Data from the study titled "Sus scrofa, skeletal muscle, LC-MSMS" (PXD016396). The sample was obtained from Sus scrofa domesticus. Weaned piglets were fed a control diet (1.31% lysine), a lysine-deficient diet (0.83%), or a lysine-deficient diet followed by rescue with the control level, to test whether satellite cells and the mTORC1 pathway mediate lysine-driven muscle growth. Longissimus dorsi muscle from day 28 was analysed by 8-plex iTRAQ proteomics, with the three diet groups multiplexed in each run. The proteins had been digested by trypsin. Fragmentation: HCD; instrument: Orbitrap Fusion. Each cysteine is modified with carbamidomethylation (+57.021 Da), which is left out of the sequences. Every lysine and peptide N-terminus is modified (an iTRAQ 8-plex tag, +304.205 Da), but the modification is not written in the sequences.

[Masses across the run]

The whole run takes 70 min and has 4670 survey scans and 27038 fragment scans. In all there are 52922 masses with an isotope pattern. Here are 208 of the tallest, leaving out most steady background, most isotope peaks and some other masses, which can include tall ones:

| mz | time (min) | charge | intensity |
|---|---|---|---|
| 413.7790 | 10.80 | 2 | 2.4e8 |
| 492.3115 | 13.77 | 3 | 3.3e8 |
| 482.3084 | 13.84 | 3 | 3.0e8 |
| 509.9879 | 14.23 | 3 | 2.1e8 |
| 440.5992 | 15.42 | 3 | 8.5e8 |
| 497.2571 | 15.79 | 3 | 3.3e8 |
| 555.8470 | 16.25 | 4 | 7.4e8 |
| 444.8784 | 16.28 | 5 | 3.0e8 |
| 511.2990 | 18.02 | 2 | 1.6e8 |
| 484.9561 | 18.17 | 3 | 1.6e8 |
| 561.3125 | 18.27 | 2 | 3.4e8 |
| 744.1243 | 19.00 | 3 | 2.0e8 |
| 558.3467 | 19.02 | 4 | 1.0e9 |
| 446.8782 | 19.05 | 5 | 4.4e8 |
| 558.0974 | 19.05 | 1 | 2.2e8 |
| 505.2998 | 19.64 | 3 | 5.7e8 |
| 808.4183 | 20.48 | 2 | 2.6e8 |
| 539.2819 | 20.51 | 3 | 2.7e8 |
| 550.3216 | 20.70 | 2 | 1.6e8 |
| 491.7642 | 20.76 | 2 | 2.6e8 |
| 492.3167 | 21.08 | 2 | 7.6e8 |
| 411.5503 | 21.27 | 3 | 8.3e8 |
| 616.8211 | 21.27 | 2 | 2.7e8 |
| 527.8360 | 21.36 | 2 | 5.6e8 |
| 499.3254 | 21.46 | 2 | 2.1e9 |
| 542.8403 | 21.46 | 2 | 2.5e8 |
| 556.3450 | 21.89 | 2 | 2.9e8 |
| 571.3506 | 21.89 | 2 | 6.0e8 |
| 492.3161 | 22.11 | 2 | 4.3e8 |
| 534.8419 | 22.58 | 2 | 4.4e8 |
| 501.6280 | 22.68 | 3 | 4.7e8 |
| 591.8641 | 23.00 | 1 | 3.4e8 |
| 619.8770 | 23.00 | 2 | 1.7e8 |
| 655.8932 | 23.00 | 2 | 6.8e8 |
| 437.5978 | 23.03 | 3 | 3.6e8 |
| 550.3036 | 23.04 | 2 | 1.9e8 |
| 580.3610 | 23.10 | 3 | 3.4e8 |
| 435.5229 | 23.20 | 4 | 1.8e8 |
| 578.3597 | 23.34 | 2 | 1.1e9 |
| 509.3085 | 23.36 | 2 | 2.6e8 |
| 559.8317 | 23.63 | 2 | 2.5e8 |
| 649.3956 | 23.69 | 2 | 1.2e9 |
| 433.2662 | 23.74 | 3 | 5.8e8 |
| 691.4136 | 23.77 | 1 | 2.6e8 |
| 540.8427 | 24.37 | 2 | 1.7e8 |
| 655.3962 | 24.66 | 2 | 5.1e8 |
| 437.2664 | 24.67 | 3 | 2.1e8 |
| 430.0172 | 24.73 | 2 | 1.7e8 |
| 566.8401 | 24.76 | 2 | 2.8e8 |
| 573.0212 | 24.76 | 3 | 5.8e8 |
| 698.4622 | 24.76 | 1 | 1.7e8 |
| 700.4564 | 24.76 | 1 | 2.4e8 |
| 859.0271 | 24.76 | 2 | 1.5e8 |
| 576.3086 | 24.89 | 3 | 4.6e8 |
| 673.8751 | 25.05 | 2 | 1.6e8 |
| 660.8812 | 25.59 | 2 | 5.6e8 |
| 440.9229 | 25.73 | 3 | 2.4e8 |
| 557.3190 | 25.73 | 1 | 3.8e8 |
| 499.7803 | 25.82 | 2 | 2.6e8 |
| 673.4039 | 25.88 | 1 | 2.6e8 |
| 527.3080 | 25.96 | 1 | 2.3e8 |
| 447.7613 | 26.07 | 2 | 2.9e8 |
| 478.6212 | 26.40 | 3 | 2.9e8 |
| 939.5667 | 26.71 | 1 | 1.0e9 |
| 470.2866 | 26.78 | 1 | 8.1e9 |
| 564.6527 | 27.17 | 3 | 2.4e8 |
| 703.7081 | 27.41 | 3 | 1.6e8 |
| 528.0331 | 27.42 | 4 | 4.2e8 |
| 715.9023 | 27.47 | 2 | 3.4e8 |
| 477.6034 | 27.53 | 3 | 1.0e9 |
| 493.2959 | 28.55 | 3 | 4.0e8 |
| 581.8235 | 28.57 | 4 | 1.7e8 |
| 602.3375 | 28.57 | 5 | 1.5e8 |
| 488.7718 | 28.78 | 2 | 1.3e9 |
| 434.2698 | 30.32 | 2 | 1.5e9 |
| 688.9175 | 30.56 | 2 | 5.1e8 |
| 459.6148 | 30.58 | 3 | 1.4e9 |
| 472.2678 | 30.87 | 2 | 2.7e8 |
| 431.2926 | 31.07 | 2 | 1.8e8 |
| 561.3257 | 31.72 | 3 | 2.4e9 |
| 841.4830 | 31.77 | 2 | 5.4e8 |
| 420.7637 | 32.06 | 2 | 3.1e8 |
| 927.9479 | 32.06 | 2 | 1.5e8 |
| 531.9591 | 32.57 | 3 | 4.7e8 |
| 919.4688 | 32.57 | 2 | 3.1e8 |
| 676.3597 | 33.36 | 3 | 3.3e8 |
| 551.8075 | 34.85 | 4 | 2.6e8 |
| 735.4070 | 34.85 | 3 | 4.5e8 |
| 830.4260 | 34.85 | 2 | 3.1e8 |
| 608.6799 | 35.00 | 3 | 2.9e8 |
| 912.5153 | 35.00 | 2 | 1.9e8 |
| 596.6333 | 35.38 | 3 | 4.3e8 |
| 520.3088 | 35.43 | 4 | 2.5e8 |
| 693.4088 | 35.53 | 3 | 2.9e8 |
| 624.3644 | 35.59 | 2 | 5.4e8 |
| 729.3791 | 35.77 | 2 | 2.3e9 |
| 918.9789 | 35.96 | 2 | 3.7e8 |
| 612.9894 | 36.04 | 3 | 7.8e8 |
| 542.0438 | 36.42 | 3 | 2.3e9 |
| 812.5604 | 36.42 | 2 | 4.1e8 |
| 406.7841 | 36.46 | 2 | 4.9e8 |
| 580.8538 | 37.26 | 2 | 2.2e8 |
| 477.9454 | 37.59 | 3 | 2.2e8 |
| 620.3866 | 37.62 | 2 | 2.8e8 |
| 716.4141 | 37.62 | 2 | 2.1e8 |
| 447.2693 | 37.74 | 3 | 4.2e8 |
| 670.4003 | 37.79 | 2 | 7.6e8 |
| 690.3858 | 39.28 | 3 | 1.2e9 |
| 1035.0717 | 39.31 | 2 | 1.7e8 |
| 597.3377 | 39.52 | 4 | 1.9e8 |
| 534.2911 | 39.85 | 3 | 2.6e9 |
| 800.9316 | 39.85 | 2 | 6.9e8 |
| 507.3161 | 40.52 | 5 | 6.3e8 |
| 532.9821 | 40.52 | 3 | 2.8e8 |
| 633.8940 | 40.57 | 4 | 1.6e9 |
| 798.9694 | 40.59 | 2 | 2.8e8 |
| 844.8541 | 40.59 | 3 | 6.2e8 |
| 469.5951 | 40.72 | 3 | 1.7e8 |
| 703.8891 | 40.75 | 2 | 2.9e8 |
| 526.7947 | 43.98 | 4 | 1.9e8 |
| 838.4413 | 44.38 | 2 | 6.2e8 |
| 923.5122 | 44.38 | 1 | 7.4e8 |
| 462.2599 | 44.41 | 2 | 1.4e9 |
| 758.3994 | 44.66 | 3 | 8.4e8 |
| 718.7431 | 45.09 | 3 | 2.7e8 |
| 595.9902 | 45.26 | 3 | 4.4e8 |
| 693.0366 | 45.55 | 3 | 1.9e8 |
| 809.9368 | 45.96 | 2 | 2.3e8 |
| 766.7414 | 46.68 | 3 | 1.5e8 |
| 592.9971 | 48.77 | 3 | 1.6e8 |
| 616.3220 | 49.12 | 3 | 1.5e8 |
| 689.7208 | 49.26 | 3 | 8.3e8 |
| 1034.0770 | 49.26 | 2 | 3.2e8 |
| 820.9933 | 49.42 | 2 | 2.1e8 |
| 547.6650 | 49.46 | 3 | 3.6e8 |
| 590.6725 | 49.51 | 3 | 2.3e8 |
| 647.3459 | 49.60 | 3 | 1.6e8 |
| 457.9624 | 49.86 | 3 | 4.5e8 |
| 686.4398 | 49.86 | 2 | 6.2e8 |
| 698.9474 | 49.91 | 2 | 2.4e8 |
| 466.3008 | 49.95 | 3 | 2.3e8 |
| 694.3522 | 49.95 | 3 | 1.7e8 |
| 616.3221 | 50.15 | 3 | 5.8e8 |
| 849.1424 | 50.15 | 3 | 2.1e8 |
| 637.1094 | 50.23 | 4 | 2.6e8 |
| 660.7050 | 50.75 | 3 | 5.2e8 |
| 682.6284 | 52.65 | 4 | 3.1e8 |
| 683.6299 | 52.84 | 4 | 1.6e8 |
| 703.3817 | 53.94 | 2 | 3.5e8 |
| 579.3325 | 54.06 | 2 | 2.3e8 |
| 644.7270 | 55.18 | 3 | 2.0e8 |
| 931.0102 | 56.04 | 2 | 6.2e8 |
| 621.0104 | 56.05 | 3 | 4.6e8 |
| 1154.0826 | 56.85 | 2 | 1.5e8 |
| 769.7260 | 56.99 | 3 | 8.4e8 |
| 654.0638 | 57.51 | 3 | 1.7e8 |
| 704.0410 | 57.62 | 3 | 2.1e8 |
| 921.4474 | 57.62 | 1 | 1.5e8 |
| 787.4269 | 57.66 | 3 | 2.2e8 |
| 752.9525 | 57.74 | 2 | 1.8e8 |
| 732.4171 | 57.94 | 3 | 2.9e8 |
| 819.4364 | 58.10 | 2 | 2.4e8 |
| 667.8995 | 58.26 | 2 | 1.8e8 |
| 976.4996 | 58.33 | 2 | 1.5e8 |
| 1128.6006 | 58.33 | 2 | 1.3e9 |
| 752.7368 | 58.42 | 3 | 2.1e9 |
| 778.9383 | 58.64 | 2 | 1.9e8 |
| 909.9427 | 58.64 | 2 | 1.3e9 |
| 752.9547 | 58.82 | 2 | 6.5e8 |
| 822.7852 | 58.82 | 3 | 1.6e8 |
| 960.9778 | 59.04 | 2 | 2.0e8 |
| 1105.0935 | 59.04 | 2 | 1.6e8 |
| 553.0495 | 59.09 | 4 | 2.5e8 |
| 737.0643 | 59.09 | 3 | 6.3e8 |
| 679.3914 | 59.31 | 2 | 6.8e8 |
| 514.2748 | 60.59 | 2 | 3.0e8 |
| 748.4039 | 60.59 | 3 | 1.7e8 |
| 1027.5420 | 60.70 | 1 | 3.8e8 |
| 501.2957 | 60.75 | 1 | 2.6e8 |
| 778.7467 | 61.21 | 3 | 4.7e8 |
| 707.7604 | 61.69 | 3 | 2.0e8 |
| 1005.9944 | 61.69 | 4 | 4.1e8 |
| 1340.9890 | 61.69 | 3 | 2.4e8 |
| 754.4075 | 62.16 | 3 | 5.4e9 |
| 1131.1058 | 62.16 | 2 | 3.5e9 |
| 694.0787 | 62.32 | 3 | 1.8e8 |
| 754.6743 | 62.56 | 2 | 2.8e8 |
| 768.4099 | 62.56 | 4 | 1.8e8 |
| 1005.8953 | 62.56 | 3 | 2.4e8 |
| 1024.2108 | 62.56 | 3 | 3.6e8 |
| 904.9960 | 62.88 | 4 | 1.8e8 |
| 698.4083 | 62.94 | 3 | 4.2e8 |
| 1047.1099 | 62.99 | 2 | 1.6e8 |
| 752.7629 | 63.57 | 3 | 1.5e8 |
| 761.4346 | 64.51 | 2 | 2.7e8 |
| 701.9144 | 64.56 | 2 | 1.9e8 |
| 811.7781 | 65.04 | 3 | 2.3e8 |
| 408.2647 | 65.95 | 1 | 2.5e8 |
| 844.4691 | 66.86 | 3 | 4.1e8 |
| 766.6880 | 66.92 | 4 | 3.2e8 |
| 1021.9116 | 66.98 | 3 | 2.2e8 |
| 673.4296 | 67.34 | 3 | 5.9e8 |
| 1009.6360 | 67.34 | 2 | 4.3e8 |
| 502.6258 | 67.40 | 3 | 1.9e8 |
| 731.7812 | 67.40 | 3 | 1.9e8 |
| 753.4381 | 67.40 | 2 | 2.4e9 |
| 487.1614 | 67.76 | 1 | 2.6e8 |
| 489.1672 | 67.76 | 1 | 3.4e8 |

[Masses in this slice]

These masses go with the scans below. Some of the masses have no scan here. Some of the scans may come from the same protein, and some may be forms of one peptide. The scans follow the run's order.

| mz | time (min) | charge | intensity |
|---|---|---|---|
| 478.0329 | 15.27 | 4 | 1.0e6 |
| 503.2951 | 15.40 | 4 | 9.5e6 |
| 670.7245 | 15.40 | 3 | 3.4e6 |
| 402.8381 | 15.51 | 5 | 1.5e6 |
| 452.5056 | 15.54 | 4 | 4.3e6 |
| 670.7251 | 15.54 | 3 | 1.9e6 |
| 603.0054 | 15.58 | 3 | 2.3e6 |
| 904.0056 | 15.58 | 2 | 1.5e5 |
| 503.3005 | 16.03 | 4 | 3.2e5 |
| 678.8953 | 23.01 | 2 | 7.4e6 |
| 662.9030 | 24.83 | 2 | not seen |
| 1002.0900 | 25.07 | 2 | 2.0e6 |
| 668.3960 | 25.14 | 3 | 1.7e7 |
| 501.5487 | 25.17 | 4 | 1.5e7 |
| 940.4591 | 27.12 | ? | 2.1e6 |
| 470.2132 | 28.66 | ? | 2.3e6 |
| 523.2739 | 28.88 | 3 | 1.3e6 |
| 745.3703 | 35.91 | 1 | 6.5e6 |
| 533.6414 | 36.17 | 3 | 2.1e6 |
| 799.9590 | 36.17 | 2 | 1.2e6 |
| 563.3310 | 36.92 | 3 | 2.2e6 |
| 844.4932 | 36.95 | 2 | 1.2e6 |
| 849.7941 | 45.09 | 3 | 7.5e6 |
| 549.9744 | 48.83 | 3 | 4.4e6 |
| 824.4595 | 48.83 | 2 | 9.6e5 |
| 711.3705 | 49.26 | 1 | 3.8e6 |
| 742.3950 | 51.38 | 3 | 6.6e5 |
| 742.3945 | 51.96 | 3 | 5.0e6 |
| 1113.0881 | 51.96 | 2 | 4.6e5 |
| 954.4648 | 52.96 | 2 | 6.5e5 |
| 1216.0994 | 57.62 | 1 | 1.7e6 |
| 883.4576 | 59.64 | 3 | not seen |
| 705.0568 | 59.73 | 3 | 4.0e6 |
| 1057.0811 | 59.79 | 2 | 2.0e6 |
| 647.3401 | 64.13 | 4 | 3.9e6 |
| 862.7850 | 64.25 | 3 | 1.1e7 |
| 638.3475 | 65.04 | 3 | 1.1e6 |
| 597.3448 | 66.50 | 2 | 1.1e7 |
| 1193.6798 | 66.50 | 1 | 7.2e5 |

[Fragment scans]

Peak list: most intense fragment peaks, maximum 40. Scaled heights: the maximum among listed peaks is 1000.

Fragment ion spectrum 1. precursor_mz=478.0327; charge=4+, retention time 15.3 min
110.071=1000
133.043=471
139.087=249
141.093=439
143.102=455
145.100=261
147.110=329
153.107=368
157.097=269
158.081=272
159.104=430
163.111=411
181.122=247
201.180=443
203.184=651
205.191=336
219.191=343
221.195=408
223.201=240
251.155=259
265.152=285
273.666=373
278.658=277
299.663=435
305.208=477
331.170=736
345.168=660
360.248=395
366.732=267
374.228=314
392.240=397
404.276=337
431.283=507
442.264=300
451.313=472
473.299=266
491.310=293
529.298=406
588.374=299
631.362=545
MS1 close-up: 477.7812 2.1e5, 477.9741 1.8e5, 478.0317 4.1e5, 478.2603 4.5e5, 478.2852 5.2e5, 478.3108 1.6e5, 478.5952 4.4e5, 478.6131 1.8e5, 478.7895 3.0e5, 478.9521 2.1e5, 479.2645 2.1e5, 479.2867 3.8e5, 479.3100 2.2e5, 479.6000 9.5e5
Explained peaks: no ion series assigned
Best hit: none found

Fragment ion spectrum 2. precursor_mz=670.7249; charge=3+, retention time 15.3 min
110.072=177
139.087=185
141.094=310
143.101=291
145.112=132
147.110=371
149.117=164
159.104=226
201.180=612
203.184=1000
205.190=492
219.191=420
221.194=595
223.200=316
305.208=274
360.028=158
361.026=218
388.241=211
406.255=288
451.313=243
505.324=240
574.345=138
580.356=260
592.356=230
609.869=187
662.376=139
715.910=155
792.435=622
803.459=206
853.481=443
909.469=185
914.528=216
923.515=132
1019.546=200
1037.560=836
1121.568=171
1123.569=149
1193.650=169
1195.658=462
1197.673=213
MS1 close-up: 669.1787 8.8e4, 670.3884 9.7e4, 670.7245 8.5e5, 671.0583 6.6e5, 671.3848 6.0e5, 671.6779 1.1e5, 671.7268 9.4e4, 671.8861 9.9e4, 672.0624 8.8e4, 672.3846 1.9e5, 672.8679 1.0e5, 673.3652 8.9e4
Explained peaks: y(1)+ (451.313), y(2)+ (580.356), y(4)+ (792.435), b(1)+ (406.255), b(2)+ (505.324), b(3)+ (592.356), b(6)++ (609.869), b(8)++ (715.910), b(3)-H2O+ (574.345), H immonium (110.072), intact tag (305.208)
Best hit: TVSHGKPDEK
How sure: secure, 99%
Protein: Triadin (TRDN, A0A4X1TLS9)

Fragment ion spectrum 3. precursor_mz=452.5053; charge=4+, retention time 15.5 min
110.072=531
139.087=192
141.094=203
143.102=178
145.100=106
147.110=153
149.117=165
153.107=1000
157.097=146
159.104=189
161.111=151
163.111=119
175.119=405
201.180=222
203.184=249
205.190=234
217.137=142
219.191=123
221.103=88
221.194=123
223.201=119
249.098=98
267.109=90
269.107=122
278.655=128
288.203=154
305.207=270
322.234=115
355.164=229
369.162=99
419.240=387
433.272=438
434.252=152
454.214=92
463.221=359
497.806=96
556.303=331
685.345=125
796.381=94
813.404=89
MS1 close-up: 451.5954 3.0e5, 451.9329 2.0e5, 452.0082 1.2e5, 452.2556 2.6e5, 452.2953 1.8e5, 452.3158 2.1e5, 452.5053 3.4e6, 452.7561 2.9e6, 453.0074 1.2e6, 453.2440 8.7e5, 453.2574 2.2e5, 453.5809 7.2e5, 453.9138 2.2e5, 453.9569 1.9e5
Explained peaks: y(1)+ (175.119), y(2)+ (288.203), y(3)+ (419.240), y(4)+ (556.303), y(4)++ (278.655), y(5)+ (685.345), y(6)+ (813.404), b(1)+ (433.272), b(3)++ (497.806), y(6)-NH3+ (796.381), H immonium (110.072)
Best hit: QKEQEHMIR
How sure: secure, 99%
Protein: ATP synthase subunit b (A0A4X1TA12)

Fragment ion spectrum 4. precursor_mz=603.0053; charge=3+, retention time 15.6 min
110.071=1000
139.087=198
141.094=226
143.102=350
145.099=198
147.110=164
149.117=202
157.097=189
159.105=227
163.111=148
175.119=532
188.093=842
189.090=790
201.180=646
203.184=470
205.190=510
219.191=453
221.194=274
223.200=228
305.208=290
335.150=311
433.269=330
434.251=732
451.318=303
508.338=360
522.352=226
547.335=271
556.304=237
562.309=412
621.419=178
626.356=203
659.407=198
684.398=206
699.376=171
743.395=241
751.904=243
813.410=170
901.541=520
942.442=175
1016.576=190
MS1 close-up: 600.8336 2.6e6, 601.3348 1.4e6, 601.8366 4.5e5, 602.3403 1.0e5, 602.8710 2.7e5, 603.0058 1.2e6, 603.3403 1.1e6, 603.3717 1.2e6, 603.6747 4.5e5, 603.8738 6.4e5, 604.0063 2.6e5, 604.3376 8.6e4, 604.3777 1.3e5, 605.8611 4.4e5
Same neutral mass as scan 3, in a different charge state and at about the same time. Recurring here: that scan's b(1)+, y(1)+, y(4)+ and y(6)+.
Explained peaks: y(1)+ (175.119), y(4)+ (556.304), y(6)+ (813.410), y(7)+ (942.442), b(1)+ (433.269), b(5)++ (626.356), b(7)-NH3++ (751.904), H immonium (110.071)
Best hit: QKEQEHMIR
How sure: secure, 99%
Protein: ATP synthase subunit b (A0A4X1TA12)

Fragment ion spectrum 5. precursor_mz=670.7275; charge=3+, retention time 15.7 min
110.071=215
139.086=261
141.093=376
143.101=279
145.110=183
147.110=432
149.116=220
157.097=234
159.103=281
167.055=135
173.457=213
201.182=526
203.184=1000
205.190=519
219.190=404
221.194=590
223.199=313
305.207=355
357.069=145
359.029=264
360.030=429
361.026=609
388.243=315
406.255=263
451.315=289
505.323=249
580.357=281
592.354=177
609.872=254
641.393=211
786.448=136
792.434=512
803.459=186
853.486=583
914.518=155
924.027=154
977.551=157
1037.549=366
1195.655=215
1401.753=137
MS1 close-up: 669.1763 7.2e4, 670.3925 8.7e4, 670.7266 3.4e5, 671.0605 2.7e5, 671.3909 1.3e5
Same precursor as scan 2 and at about the same time. Shared peaks include that scan's b(1)+, b(2)+, b(3)+, b(6)++, y(1)+, y(2)+ and y(4)+.
Explained peaks: y(1)+ (451.315), y(2)+ (580.357), y(4)+ (792.434), y(6)++ (641.393), b(1)+ (406.255), b(2)+ (505.323), b(3)+ (592.354), b(5)+ (786.448), b(6)++ (609.872), H immonium (110.071)
Best hit: TVSHGKPDEK
How sure: secure, 99%
Protein: Triadin (TRDN, A0A4X1TLS9)

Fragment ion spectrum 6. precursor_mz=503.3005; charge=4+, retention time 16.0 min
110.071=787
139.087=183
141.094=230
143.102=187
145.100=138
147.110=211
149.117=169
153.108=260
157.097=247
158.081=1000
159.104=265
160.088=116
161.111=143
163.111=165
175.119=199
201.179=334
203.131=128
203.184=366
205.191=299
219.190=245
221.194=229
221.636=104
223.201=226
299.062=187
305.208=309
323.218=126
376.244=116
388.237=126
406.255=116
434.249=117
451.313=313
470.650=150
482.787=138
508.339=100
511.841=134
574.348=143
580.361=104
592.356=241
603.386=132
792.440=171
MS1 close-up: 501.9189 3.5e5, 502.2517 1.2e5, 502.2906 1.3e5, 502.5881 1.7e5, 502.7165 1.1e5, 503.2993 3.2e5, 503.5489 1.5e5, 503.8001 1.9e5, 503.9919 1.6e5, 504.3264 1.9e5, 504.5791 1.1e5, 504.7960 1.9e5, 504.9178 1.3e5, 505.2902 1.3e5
Same neutral mass as scan 5, at another charge and at about the same time. Shared peaks include scan 5's b(1)+, b(3)+, y(1)+, y(2)+ and y(4)+.
Explained peaks: y(1)+ (451.313), y(2)+ (580.361), y(4)+ (792.440), b(1)+ (406.255), b(3)+ (592.356), b(3)-H2O+ (574.348), H immonium (110.071), intact tag (305.208)
Best hit: TVSHGKPDEK
How sure: secure, 98%
Protein: Triadin (TRDN, A0A4X1TLS9)

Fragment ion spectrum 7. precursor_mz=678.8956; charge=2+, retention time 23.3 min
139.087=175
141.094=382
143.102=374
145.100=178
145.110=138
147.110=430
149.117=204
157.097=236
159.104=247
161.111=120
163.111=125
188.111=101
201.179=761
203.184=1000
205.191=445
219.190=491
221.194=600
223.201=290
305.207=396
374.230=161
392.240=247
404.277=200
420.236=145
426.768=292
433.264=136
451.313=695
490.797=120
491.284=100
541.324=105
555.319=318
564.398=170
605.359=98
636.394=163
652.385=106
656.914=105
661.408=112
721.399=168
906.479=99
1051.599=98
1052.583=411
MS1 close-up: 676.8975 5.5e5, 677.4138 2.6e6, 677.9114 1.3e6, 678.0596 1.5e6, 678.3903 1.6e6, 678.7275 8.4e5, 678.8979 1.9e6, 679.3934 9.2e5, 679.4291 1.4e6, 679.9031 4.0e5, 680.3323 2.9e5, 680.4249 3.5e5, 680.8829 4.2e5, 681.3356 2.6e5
Explained peaks: no ion series assigned
Best hit: none found

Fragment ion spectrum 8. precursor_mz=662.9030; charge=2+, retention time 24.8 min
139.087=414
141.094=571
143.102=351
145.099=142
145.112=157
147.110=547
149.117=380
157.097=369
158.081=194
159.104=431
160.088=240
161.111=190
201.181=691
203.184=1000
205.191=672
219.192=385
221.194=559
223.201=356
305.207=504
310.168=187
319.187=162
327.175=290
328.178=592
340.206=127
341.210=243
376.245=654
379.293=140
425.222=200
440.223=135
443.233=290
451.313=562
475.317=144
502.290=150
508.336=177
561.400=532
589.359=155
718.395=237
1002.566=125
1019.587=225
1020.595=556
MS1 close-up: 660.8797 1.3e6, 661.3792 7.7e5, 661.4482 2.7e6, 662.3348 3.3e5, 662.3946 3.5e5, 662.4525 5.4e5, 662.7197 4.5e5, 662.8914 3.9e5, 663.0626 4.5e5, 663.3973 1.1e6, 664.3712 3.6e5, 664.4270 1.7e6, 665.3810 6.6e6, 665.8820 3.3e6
Explained peaks: y(1)+ (451.313), y(2)+ (508.336), b(2)+ (475.317), b(3)+ (589.359), b(4)+ (718.395)
Best hit: LGNEVGK
How sure: uncertain, 60%
Protein: SLIT-ROBO Rho GTPase activating protein 3 (SRGAP3, A0A287B8H5), if the peptide is right

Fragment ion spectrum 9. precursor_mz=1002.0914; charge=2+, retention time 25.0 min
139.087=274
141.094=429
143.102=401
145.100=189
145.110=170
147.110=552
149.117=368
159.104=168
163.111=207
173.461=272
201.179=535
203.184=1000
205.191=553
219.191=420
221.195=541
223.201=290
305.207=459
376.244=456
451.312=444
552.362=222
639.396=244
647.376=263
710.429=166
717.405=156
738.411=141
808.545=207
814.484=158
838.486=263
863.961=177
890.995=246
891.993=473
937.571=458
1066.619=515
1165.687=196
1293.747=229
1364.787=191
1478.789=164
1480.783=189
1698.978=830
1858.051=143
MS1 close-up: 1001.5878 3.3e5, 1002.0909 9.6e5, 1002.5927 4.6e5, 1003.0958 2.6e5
Explained peaks: y(1)+ (451.312), y(2)+ (552.362), y(3)+ (639.396), y(4)+ (710.429), y(6)+ (838.486), y(7)+ (937.571), y(10)++ (814.484), b(1)+ (376.244), b(2)+ (808.545), b(4)+ (1066.619), b(5)+ (1165.687), b(7)+ (1293.747), b(7)++ (647.376), b(8)+ (1364.787), b(9)-H2O++ (717.405)
Best hit: AKEEVGAASTK
How sure: secure, 99%
Protein: Triadin (TRDN, A0A4X1TLS9)

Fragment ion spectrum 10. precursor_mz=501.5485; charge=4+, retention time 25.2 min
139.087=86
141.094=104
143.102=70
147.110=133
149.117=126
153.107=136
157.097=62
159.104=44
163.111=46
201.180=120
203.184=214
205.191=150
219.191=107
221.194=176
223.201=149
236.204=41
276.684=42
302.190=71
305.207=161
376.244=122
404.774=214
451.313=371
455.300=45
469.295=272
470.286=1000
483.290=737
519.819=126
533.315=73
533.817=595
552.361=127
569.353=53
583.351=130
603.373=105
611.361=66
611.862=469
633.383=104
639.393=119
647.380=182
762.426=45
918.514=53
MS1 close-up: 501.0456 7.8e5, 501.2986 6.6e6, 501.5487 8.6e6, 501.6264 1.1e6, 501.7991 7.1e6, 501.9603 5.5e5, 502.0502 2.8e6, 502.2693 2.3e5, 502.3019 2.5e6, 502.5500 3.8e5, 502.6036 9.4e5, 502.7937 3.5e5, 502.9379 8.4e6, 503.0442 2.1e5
Same neutral mass as scan 9, in a different charge state and at about the same time. Shared peaks include scan 9's b(1)+, b(7)++, y(1)+, y(2)+ and y(3)+.
Explained peaks: y(1)+ (451.313), y(2)+ (552.361), y(2)++ (276.684), y(3)+ (639.393), b(1)+ (376.244), b(2)++ (404.774), b(3)++ (469.295), b(4)++ (533.817), b(5)++ (583.351), b(6)++ (611.862), b(7)++ (647.380)
Best hit: AKEEVGAASTK
How sure: secure, 99%
Protein: Triadin (TRDN, A0A4X1TLS9)

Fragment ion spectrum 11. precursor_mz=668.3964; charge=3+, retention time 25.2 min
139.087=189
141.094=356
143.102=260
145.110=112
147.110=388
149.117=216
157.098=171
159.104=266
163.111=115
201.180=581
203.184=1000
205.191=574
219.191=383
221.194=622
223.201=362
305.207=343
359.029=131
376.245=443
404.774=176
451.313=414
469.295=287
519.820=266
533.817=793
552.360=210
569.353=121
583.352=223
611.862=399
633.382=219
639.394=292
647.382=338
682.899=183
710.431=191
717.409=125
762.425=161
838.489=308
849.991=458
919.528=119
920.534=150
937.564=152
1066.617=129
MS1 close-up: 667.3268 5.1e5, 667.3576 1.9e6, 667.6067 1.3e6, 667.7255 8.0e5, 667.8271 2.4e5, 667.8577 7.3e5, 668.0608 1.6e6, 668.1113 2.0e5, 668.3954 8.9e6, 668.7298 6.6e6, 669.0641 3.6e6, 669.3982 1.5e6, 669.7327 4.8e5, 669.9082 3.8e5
Same neutral mass as scan 9, in a different charge state and at about the same time. The peaks in common include scan 9's b(4)+, b(7)++, y(1)+, y(2)+, y(3)+, y(4)+, y(6)+ and y(7)+.
Explained peaks: y(1)+ (451.313), y(2)+ (552.360), y(3)+ (639.394), y(4)+ (710.431), y(6)+ (838.489), y(7)+ (937.564), b(1)+ (376.245), b(2)++ (404.774), b(3)++ (469.295), b(4)+ (1066.617), b(4)++ (533.817), b(5)++ (583.352), b(6)++ (611.862), b(7)++ (647.382), b(8)++ (682.899), y(7)-NH3+ (920.534), b(9)-H2O++ (717.409)
Best hit: AKEEVGAASTK
How sure: secure, 99%
Protein: Triadin (TRDN, A0A4X1TLS9)

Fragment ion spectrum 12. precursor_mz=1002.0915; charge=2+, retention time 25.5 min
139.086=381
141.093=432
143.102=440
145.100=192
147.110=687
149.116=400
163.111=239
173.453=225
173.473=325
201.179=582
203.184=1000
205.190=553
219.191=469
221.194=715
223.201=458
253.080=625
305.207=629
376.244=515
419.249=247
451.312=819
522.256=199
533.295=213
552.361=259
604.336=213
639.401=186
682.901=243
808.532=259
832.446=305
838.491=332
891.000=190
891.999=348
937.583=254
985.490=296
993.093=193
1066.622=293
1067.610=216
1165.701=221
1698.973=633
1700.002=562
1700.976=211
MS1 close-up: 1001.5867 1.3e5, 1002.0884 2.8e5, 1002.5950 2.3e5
The same precursor as scan 9 and at about the same time. Recurring here: that scan's b(1)+, b(2)+, b(4)+, b(5)+, y(1)+, y(2)+, y(3)+ and y(6)+.
Explained peaks: y(1)+ (451.312), y(2)+ (552.361), y(3)+ (639.401), y(6)+ (838.491), b(1)+ (376.244), b(2)+ (808.532), b(3)+ (937.583), b(4)+ (1066.622), b(5)+ (1165.701), b(8)++ (682.901), precursor-H2O++ (993.093)
Best hit: AKEEVGAASTK
How sure: secure, 99%
Protein: Triadin (TRDN, A0A4X1TLS9)

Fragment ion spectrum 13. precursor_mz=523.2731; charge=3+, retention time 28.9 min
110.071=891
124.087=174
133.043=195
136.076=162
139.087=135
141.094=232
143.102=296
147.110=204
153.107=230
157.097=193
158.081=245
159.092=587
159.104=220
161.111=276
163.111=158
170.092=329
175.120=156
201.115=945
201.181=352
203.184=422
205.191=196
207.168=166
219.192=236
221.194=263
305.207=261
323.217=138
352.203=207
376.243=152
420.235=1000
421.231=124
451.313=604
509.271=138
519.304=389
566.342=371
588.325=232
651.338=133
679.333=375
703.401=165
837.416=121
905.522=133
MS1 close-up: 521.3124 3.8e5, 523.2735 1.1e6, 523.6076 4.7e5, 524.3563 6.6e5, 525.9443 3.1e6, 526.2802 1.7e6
Explained peaks: y(1)+ (451.313), y(2)+ (566.342), y(3)+ (703.401), y(3)++ (352.203), b(1)+ (420.235), b(2)+ (519.304), b(3)+ (679.333), a(3)+ (651.338), H immonium (110.071), C(cam) immonium (133.043), W immonium (159.092)
Best hit: DVCWHDK
How sure: secure, 99%
Protein: Tripartite motif-containing protein 72 (MG53, A0A1W6R2B4)

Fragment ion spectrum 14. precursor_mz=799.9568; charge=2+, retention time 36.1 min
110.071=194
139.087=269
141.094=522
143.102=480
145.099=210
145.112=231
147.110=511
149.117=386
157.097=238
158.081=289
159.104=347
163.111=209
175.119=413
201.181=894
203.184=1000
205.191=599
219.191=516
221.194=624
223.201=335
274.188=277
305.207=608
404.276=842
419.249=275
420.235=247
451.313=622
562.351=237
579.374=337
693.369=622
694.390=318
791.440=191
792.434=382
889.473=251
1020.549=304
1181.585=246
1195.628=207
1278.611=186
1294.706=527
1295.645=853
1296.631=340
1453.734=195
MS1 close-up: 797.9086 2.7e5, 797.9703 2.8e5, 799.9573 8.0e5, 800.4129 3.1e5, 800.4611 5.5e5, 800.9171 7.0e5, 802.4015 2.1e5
Explained peaks: y(1)+ (451.313), y(2)+ (579.374), y(3)+ (694.390), y(8)+ (1195.628), b(1)+ (404.276), b(4)+ (693.369), b(5)+ (792.434), b(7)+ (1020.549), y(2)-NH3+ (562.351), precursor-NH3++ (791.440), intact tag (305.207)
Best hit: VSSDVIDQK
How sure: secure, 99%
Protein: Eukaryotic translation initiation factor 3 subunit L (EIF3L, A0A287BK74)

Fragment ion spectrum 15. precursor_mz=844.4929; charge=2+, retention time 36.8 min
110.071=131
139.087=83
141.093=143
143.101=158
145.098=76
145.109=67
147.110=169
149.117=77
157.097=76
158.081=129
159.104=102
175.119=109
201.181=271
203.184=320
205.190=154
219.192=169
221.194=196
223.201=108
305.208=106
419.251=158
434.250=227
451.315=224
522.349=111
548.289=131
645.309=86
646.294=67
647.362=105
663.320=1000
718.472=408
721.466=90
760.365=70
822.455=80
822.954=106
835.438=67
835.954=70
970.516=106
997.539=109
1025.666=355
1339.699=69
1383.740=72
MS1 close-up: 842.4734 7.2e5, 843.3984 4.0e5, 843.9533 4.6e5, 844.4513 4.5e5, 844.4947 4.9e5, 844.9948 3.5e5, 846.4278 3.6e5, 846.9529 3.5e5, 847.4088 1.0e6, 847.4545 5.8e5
Explained peaks: y(1)+ (451.315), y(2)+ (522.349), y(4)+ (718.472), y(7)+ (1025.666), b(1)+ (434.250), b(2)+ (548.289), b(3)+ (663.320), b(4)+ (760.365), b(6)+ (970.516), b(3)-H2O+ (645.309), b(3)-NH3+ (646.294), intact tag (305.208)
Best hit: ENDPPIPVAK
How sure: secure, 99%
Protein: Protein disulfide-isomerase (A0A8D0U721)

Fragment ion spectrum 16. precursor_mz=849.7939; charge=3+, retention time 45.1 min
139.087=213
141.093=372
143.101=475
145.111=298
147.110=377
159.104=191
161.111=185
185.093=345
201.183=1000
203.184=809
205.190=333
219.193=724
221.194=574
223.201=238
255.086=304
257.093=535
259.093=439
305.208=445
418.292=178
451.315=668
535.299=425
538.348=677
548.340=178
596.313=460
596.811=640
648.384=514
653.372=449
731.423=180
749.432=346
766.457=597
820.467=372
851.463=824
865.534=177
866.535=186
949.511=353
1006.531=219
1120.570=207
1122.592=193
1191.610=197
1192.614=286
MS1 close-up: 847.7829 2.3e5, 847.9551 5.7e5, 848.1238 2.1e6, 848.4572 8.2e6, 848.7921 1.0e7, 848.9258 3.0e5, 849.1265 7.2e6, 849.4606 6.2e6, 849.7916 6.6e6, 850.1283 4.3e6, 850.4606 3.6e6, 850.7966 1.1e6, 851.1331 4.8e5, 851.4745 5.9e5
Explained peaks: y(1)+ (451.315), y(2)+ (538.348), y(3)+ (653.372), y(4)+ (766.457), y(5)+ (865.534), b(2)+ (535.299), b(3)+ (648.384), b(4)+ (749.432), b(5)+ (820.467), b(6)+ (949.511), b(7)+ (1006.531), b(8)+ (1120.570), b(9)+ (1191.610), b(4)-H2O+ (731.423), intact tag (305.208), y(5)+ 13C (866.535), b(9)+ 13C (1192.614)
Best hit: TEITAEGNASTTTTVIDSK
How sure: secure, 99%
Protein: Triadin (TRDN, A0A4X1TLS9)

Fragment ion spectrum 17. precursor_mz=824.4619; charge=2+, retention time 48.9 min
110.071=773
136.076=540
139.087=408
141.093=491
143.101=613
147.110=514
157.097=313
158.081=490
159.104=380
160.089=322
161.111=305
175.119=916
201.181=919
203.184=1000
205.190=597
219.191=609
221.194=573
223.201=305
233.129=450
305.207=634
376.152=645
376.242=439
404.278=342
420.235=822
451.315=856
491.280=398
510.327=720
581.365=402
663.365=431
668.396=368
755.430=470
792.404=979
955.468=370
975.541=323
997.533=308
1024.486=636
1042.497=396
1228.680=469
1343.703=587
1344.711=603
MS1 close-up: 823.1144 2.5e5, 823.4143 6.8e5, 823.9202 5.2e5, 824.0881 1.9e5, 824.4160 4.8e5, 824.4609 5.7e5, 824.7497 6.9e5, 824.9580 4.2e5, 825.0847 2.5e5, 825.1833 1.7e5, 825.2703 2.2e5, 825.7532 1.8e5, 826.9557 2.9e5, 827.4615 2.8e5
Explained peaks: y(1)+ (175.119), y(10)+ (1228.680), b(1)+ (420.235), b(6)+ (975.541), H immonium (110.071)
Best hit: DNTINLIHTFR
How sure: probable, 90%
Protein: Arp2/3 complex 34 kDa subunit (ARPC2, A0A4X1UM70)

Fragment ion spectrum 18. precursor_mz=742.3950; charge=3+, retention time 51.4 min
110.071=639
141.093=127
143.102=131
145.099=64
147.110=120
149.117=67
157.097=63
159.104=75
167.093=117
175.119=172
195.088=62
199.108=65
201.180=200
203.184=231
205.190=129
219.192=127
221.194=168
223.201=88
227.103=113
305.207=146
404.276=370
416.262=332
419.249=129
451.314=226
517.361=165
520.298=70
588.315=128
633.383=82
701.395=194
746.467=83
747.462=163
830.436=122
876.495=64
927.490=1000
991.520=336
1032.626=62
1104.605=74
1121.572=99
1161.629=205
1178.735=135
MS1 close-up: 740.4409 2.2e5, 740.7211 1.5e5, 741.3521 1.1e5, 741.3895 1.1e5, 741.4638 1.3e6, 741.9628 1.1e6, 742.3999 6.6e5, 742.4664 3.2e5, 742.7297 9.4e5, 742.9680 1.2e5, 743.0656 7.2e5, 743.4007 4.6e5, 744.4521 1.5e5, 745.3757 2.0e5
Explained peaks: y(1)+ (175.119), y(4)+ (416.262), y(6)+ (588.315), y(7)+ (701.395), y(8)+ (830.436), y(9)+ (927.490), y(11)+ (1121.572), b(1)+ (404.276), b(2)+ (517.361), b(4)+ (747.462), b(5)+ (876.495), b(6)+ (991.520), b(7)+ (1104.605), b(8)+ (1161.629), GH-CO internal (167.093), GH internal (195.088), PE-CO internal (199.108), PE internal (227.103), H immonium (110.071)
Best hit: VLTEEDIGHPEIGDAVAR
How sure: secure, 99%
Protein: Farnesyl pyrophosphate synthase (A0A480M7E5)

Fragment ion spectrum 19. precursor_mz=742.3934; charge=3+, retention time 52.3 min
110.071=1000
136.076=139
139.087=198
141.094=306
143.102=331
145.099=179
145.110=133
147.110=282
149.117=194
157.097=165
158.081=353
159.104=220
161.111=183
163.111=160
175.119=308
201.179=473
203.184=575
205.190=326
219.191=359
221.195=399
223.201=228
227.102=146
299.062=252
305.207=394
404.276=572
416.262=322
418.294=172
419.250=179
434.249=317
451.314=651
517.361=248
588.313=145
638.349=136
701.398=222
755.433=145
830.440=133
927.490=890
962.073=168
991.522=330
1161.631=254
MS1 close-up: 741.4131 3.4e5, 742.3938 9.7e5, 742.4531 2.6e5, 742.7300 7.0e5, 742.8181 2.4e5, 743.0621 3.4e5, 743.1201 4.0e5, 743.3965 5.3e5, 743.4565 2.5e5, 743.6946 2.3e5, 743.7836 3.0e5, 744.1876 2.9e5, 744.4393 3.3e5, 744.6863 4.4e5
Same precursor as scan 18. The peaks in common include scan 18's b(6)+, b(8)+, y(1)+, y(4)+, y(6)+, y(7)+, y(8)+ and y(9)+.
Explained peaks: y(1)+ (175.119), y(4)+ (416.262), y(6)+ (588.313), y(7)+ (701.398), y(8)+ (830.440), y(9)+ (927.490), b(1)+ (404.276), b(2)+ (517.361), b(6)+ (991.522), b(8)+ (1161.631), H immonium (110.071)
Best hit: VLTEEDIGHPEIGDAVAR
How sure: secure, 99%
Protein: Farnesyl pyrophosphate synthase (A0A480M7E5)

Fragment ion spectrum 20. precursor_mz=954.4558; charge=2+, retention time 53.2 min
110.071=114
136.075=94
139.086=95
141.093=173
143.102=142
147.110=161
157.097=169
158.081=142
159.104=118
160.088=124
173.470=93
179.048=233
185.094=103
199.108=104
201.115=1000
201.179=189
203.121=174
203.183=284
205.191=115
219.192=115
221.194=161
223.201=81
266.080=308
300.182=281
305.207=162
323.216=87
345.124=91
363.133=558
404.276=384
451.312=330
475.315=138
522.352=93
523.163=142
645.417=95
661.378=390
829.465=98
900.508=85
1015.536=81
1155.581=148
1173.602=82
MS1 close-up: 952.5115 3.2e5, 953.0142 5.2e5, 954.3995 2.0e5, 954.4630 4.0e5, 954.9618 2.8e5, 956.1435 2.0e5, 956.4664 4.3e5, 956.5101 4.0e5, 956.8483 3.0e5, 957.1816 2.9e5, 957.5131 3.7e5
Explained peaks: y(1)+ (179.048), y(2)+ (266.080), y(3)+ (363.133), y(4)+ (523.163), b(1)+ (404.276), b(2)+ (475.315), b(4)+ (661.378), b(6)+ (829.465), b(7)+ (900.508), b(8)+ (1015.536), b(10)+ (1173.602), y(3)-H2O+ (345.124), b(10)-H2O+ (1155.581)
Best hit: VAGEPAADGTVLCPSC
How sure: secure, 99%
Protein: Tripartite motif-containing protein 72 (MG53, A0A1W6R2B4)

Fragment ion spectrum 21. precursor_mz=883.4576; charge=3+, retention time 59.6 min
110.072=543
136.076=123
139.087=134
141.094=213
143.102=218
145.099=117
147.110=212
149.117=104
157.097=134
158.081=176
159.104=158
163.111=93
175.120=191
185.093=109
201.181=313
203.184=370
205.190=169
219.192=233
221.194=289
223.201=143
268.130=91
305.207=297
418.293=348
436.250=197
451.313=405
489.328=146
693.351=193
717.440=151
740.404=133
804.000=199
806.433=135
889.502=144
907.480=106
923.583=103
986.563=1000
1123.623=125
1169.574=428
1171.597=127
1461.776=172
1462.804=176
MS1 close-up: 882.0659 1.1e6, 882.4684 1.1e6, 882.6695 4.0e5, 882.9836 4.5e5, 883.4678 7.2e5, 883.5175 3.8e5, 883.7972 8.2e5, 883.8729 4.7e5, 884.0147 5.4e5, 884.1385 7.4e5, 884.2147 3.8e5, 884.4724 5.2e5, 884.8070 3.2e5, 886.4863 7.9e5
Explained peaks: y(1)+ (175.120), y(9)+ (889.502), y(10)+ (986.563), y(11)+ (1123.623), y(15)++ (740.404), b(1)+ (436.250), b(3)+ (693.351), b(4)+ (806.433), b(5)+ (907.480), b(7)+ (1169.574), y(15)-H2O+ (1461.776), H immonium (110.072)
Best hit: MQELTFDPSTAHPSLVLSASGR
How sure: probable, 90%
Protein: Tripartite motif-containing protein 72 (MG53, A0A1W6R2B4)

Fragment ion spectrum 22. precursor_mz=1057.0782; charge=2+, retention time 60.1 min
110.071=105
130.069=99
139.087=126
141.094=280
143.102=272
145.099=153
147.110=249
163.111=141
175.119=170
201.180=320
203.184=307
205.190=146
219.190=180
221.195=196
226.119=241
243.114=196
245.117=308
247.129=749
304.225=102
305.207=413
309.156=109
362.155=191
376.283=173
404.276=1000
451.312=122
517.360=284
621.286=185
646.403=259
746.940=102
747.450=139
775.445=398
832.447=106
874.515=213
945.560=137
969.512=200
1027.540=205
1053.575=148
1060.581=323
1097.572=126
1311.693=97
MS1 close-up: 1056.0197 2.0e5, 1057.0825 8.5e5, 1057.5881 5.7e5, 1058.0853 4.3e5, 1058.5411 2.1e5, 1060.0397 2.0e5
Explained peaks: y(5)+ (621.286), y(6)+ (1053.575), b(1)+ (404.276), b(2)+ (517.360), b(3)+ (646.403), b(4)+ (775.445), b(5)+ (874.515), b(6)+ (945.560), b(7)+ (1060.581), b(8)++ (746.940), a(1)+ (376.283), a(4)+ (747.450)
Best hit: VLEEVADKPQTEF
How sure: secure, 99%
Protein: Tripartite motif-containing protein 72 (MG53, A0A1W6R2B4)

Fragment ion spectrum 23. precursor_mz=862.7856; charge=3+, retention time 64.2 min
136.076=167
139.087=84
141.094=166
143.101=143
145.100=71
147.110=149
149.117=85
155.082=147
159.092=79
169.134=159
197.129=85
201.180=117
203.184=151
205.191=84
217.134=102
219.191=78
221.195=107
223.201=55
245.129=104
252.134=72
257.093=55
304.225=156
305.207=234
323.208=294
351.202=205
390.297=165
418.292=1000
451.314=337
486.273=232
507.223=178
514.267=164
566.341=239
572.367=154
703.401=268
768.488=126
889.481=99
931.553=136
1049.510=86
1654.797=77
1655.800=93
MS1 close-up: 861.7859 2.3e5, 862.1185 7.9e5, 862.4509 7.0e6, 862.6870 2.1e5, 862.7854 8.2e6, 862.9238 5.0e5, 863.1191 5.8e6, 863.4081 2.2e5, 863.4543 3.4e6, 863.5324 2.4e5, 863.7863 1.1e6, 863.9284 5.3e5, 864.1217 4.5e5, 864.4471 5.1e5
Explained peaks: y(1)+ (451.314), y(2)+ (566.341), y(3)+ (703.401), y(4)+ (889.481), y(5)+ (1049.510), y(10)+ (1654.797), b(1)+ (418.292), b(3)+ (572.367), b(5)+ (768.488), b(6)+ (931.553), a(1)+ (390.297), PG internal (155.082), PV-CO internal (169.134), PV internal (197.129), PF-CO internal (217.134), PF internal (245.129), PGP internal (252.134), PGPV internal (351.202), PFFD internal (507.223), PGPVY internal (514.267), Y immonium (136.076), W immonium (159.092), y(10)+ 13C (1655.800)
Best hit: LPGPVYPFFDVCWHDK via the M+1 peak
How sure: secure, 99%
Protein: Tripartite motif-containing protein 72 (MG53, A0A1W6R2B4)

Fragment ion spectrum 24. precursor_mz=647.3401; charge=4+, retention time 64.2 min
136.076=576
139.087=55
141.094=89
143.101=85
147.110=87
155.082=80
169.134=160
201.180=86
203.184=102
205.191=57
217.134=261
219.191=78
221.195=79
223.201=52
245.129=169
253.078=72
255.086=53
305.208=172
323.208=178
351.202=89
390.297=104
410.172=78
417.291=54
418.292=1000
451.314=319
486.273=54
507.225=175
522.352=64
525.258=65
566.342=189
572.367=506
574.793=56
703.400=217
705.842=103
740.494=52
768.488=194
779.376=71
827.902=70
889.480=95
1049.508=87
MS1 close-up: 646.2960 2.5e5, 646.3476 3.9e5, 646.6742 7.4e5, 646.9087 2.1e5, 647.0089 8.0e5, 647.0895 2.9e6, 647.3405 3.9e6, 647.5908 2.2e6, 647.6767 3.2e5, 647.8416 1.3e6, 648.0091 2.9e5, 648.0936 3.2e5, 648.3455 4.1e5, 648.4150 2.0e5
Explained peaks: y(1)+ (451.314), y(2)+ (566.342), y(3)+ (703.400), y(4)+ (889.480), y(5)+ (1049.508), y(5)++ (525.258), y(6)++ (574.793), y(8)++ (705.842), y(9)++ (779.376), y(10)++ (827.902), b(1)+ (418.292), b(3)+ (572.367), b(5)+ (768.488), a(1)+ (390.297), a(5)+ (740.494), PG internal (155.082), PF-CO internal (217.134), PF internal (245.129), PGPV internal (351.202), FFD internal (410.172), PFFD internal (507.225), Y immonium (136.076)
Best hit: LPGPVYPFFDVCWHDK via the M+1 peak
How sure: secure, 99%
Protein: Tripartite motif-containing protein 72 (MG53, A0A1W6R2B4)

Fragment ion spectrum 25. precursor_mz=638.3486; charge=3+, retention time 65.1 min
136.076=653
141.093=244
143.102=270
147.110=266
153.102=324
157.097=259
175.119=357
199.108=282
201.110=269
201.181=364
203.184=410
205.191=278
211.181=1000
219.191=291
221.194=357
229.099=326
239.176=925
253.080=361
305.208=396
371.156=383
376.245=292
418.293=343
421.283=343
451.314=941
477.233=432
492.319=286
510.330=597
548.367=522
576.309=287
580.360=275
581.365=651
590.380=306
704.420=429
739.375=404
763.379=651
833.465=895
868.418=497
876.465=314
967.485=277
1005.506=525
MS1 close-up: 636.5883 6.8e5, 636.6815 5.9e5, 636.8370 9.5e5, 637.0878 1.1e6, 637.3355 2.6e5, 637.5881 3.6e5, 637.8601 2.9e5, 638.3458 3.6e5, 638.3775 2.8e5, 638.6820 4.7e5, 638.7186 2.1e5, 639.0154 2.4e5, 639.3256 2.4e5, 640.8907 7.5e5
Explained peaks: y(1)+ (175.119), y(4)+ (477.233), y(5)+ (576.309), y(6)+ (739.375), y(7)+ (868.418), y(8)+ (967.485), b(1)+ (376.245), b(3)+ (590.380), b(4)+ (704.420), b(5)+ (833.465), Y immonium (136.076)
Best hit: ATLNELVEYVSTNR
How sure: secure, 99%
Protein: Serine/threonine-protein phosphatase 2A 56 kDa regulatory subunit (A0A4X1TJN1)

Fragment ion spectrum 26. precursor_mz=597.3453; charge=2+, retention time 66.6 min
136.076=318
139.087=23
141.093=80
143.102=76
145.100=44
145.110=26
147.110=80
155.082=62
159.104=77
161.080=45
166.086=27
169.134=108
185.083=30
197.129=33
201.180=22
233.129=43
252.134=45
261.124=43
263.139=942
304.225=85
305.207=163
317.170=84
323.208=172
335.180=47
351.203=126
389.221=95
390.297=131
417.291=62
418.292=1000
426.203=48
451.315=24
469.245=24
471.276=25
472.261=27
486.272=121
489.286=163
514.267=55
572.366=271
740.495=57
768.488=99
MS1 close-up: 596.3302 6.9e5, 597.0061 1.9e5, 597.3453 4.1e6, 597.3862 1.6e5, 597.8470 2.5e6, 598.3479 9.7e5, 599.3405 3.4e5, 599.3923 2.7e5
Explained peaks: y(1)+ (166.086), y(2)+ (263.139), y(3)+ (426.203), b(1)+ (418.292), b(3)+ (572.366), b(5)+ (768.488), a(1)+ (390.297), a(5)+ (740.495), PG internal (155.082), PV-CO internal (169.134), PV internal (197.129), YP-CO internal (233.129), PGP internal (252.134), YP internal (261.124), PGPV internal (351.203), PGPVY internal (514.267), Y immonium (136.076)
Best hit: LPGPVYPF
How sure: probable, 95%
Protein: Tripartite motif-containing protein 72 (MG53, A0A1W6R2B4)

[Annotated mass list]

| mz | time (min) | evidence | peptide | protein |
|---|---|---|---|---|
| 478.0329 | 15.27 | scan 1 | unlabelled | - |
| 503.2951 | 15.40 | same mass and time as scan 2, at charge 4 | TVSHGKPDEK | TRDN |
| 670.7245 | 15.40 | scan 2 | TVSHGKPDEK | TRDN |
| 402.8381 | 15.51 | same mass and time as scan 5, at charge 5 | TVSHGKPDEK | TRDN |
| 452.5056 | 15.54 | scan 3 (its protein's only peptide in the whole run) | QKEQEHMIR | ATP synthase subunit b (A0A4X1TA12) (rests on one peptide) |
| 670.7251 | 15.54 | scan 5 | TVSHGKPDEK | TRDN |
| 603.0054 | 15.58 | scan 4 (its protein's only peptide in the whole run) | QKEQEHMIR | ATP synthase subunit b (A0A4X1TA12) (rests on one peptide) |
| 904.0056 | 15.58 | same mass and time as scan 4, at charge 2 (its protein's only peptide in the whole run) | QKEQEHMIR | ATP synthase subunit b (A0A4X1TA12) (rests on one peptide) |
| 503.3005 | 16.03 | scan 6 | TVSHGKPDEK | TRDN |
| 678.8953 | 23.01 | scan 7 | unlabelled | - |
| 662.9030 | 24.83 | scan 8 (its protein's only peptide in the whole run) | LGNEVGK (uncertain) | SRGAP3, if the peptide is right (rests on one peptide) |
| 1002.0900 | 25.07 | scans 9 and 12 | AKEEVGAASTK | TRDN |
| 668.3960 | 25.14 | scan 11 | AKEEVGAASTK | TRDN |
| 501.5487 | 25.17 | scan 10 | AKEEVGAASTK | TRDN |
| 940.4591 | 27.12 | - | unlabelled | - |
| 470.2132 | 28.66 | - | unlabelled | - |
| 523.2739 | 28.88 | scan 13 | DVCWHDK | MG53 |
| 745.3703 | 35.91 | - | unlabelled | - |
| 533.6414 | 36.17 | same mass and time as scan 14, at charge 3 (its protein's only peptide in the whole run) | VSSDVIDQK | EIF3L (rests on one peptide) |
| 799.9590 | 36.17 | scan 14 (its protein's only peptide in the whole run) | VSSDVIDQK | EIF3L (rests on one peptide) |
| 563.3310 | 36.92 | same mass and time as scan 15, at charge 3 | ENDPPIPVAK | Protein disulfide-isomerase (A0A8D0U721) |
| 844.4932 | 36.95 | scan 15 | ENDPPIPVAK | Protein disulfide-isomerase (A0A8D0U721) |
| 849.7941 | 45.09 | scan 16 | TEITAEGNASTTTTVIDSK | TRDN |
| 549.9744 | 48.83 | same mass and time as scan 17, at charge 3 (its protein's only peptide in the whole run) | DNTINLIHTFR | ARPC2 (rests on one peptide) |
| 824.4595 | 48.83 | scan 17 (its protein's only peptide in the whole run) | DNTINLIHTFR | ARPC2 (rests on one peptide) |
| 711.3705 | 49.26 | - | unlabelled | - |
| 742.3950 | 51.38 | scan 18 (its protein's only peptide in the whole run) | VLTEEDIGHPEIGDAVAR | Farnesyl pyrophosphate synthase (A0A480M7E5) (rests on one peptide) |
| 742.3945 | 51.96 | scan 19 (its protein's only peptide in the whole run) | VLTEEDIGHPEIGDAVAR | Farnesyl pyrophosphate synthase (A0A480M7E5) (rests on one peptide) |
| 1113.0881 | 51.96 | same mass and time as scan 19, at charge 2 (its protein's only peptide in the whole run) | VLTEEDIGHPEIGDAVAR | Farnesyl pyrophosphate synthase (A0A480M7E5) (rests on one peptide) |
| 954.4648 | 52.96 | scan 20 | VAGEPAADGTVLCPSC | MG53 |
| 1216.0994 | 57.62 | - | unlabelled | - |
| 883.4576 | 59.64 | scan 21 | MQELTFDPSTAHPSLVLSASGR | MG53 |
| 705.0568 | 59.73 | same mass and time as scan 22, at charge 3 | VLEEVADKPQTEF | MG53 |
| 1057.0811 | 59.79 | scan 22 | VLEEVADKPQTEF | MG53 |
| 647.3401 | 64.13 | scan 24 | LPGPVYPFFDVCWHDK via the M+1 peak | MG53 |
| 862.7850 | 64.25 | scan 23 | LPGPVYPFFDVCWHDK via the M+1 peak | MG53 |
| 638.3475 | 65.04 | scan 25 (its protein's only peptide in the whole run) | ATLNELVEYVSTNR | Serine/threonine-protein phosphatase 2A 56 kDa regulatory subunit (A0A4X1TJN1) (rests on one peptide) |
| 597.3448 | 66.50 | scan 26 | LPGPVYPF | MG53 |
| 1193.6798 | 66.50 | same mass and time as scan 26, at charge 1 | LPGPVYPF | MG53 |

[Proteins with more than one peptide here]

- Scans 2, 5, 6, 9, 10, 11, 12 and 16: 3 peptides of Triadin (TRDN, A0A4X1TLS9). These scans cover residues 2-20, 427-437 and 549-558 of its 729 residues.
- Scans 13, 20, 21, 22, 23, 24 and 26: 6 peptides of Tripartite motif-containing protein 72 (MG53, A0A1W6R2B4). These scans cover residues 41-56, 225-237, 288-309 and 445-460 of its 478 residues.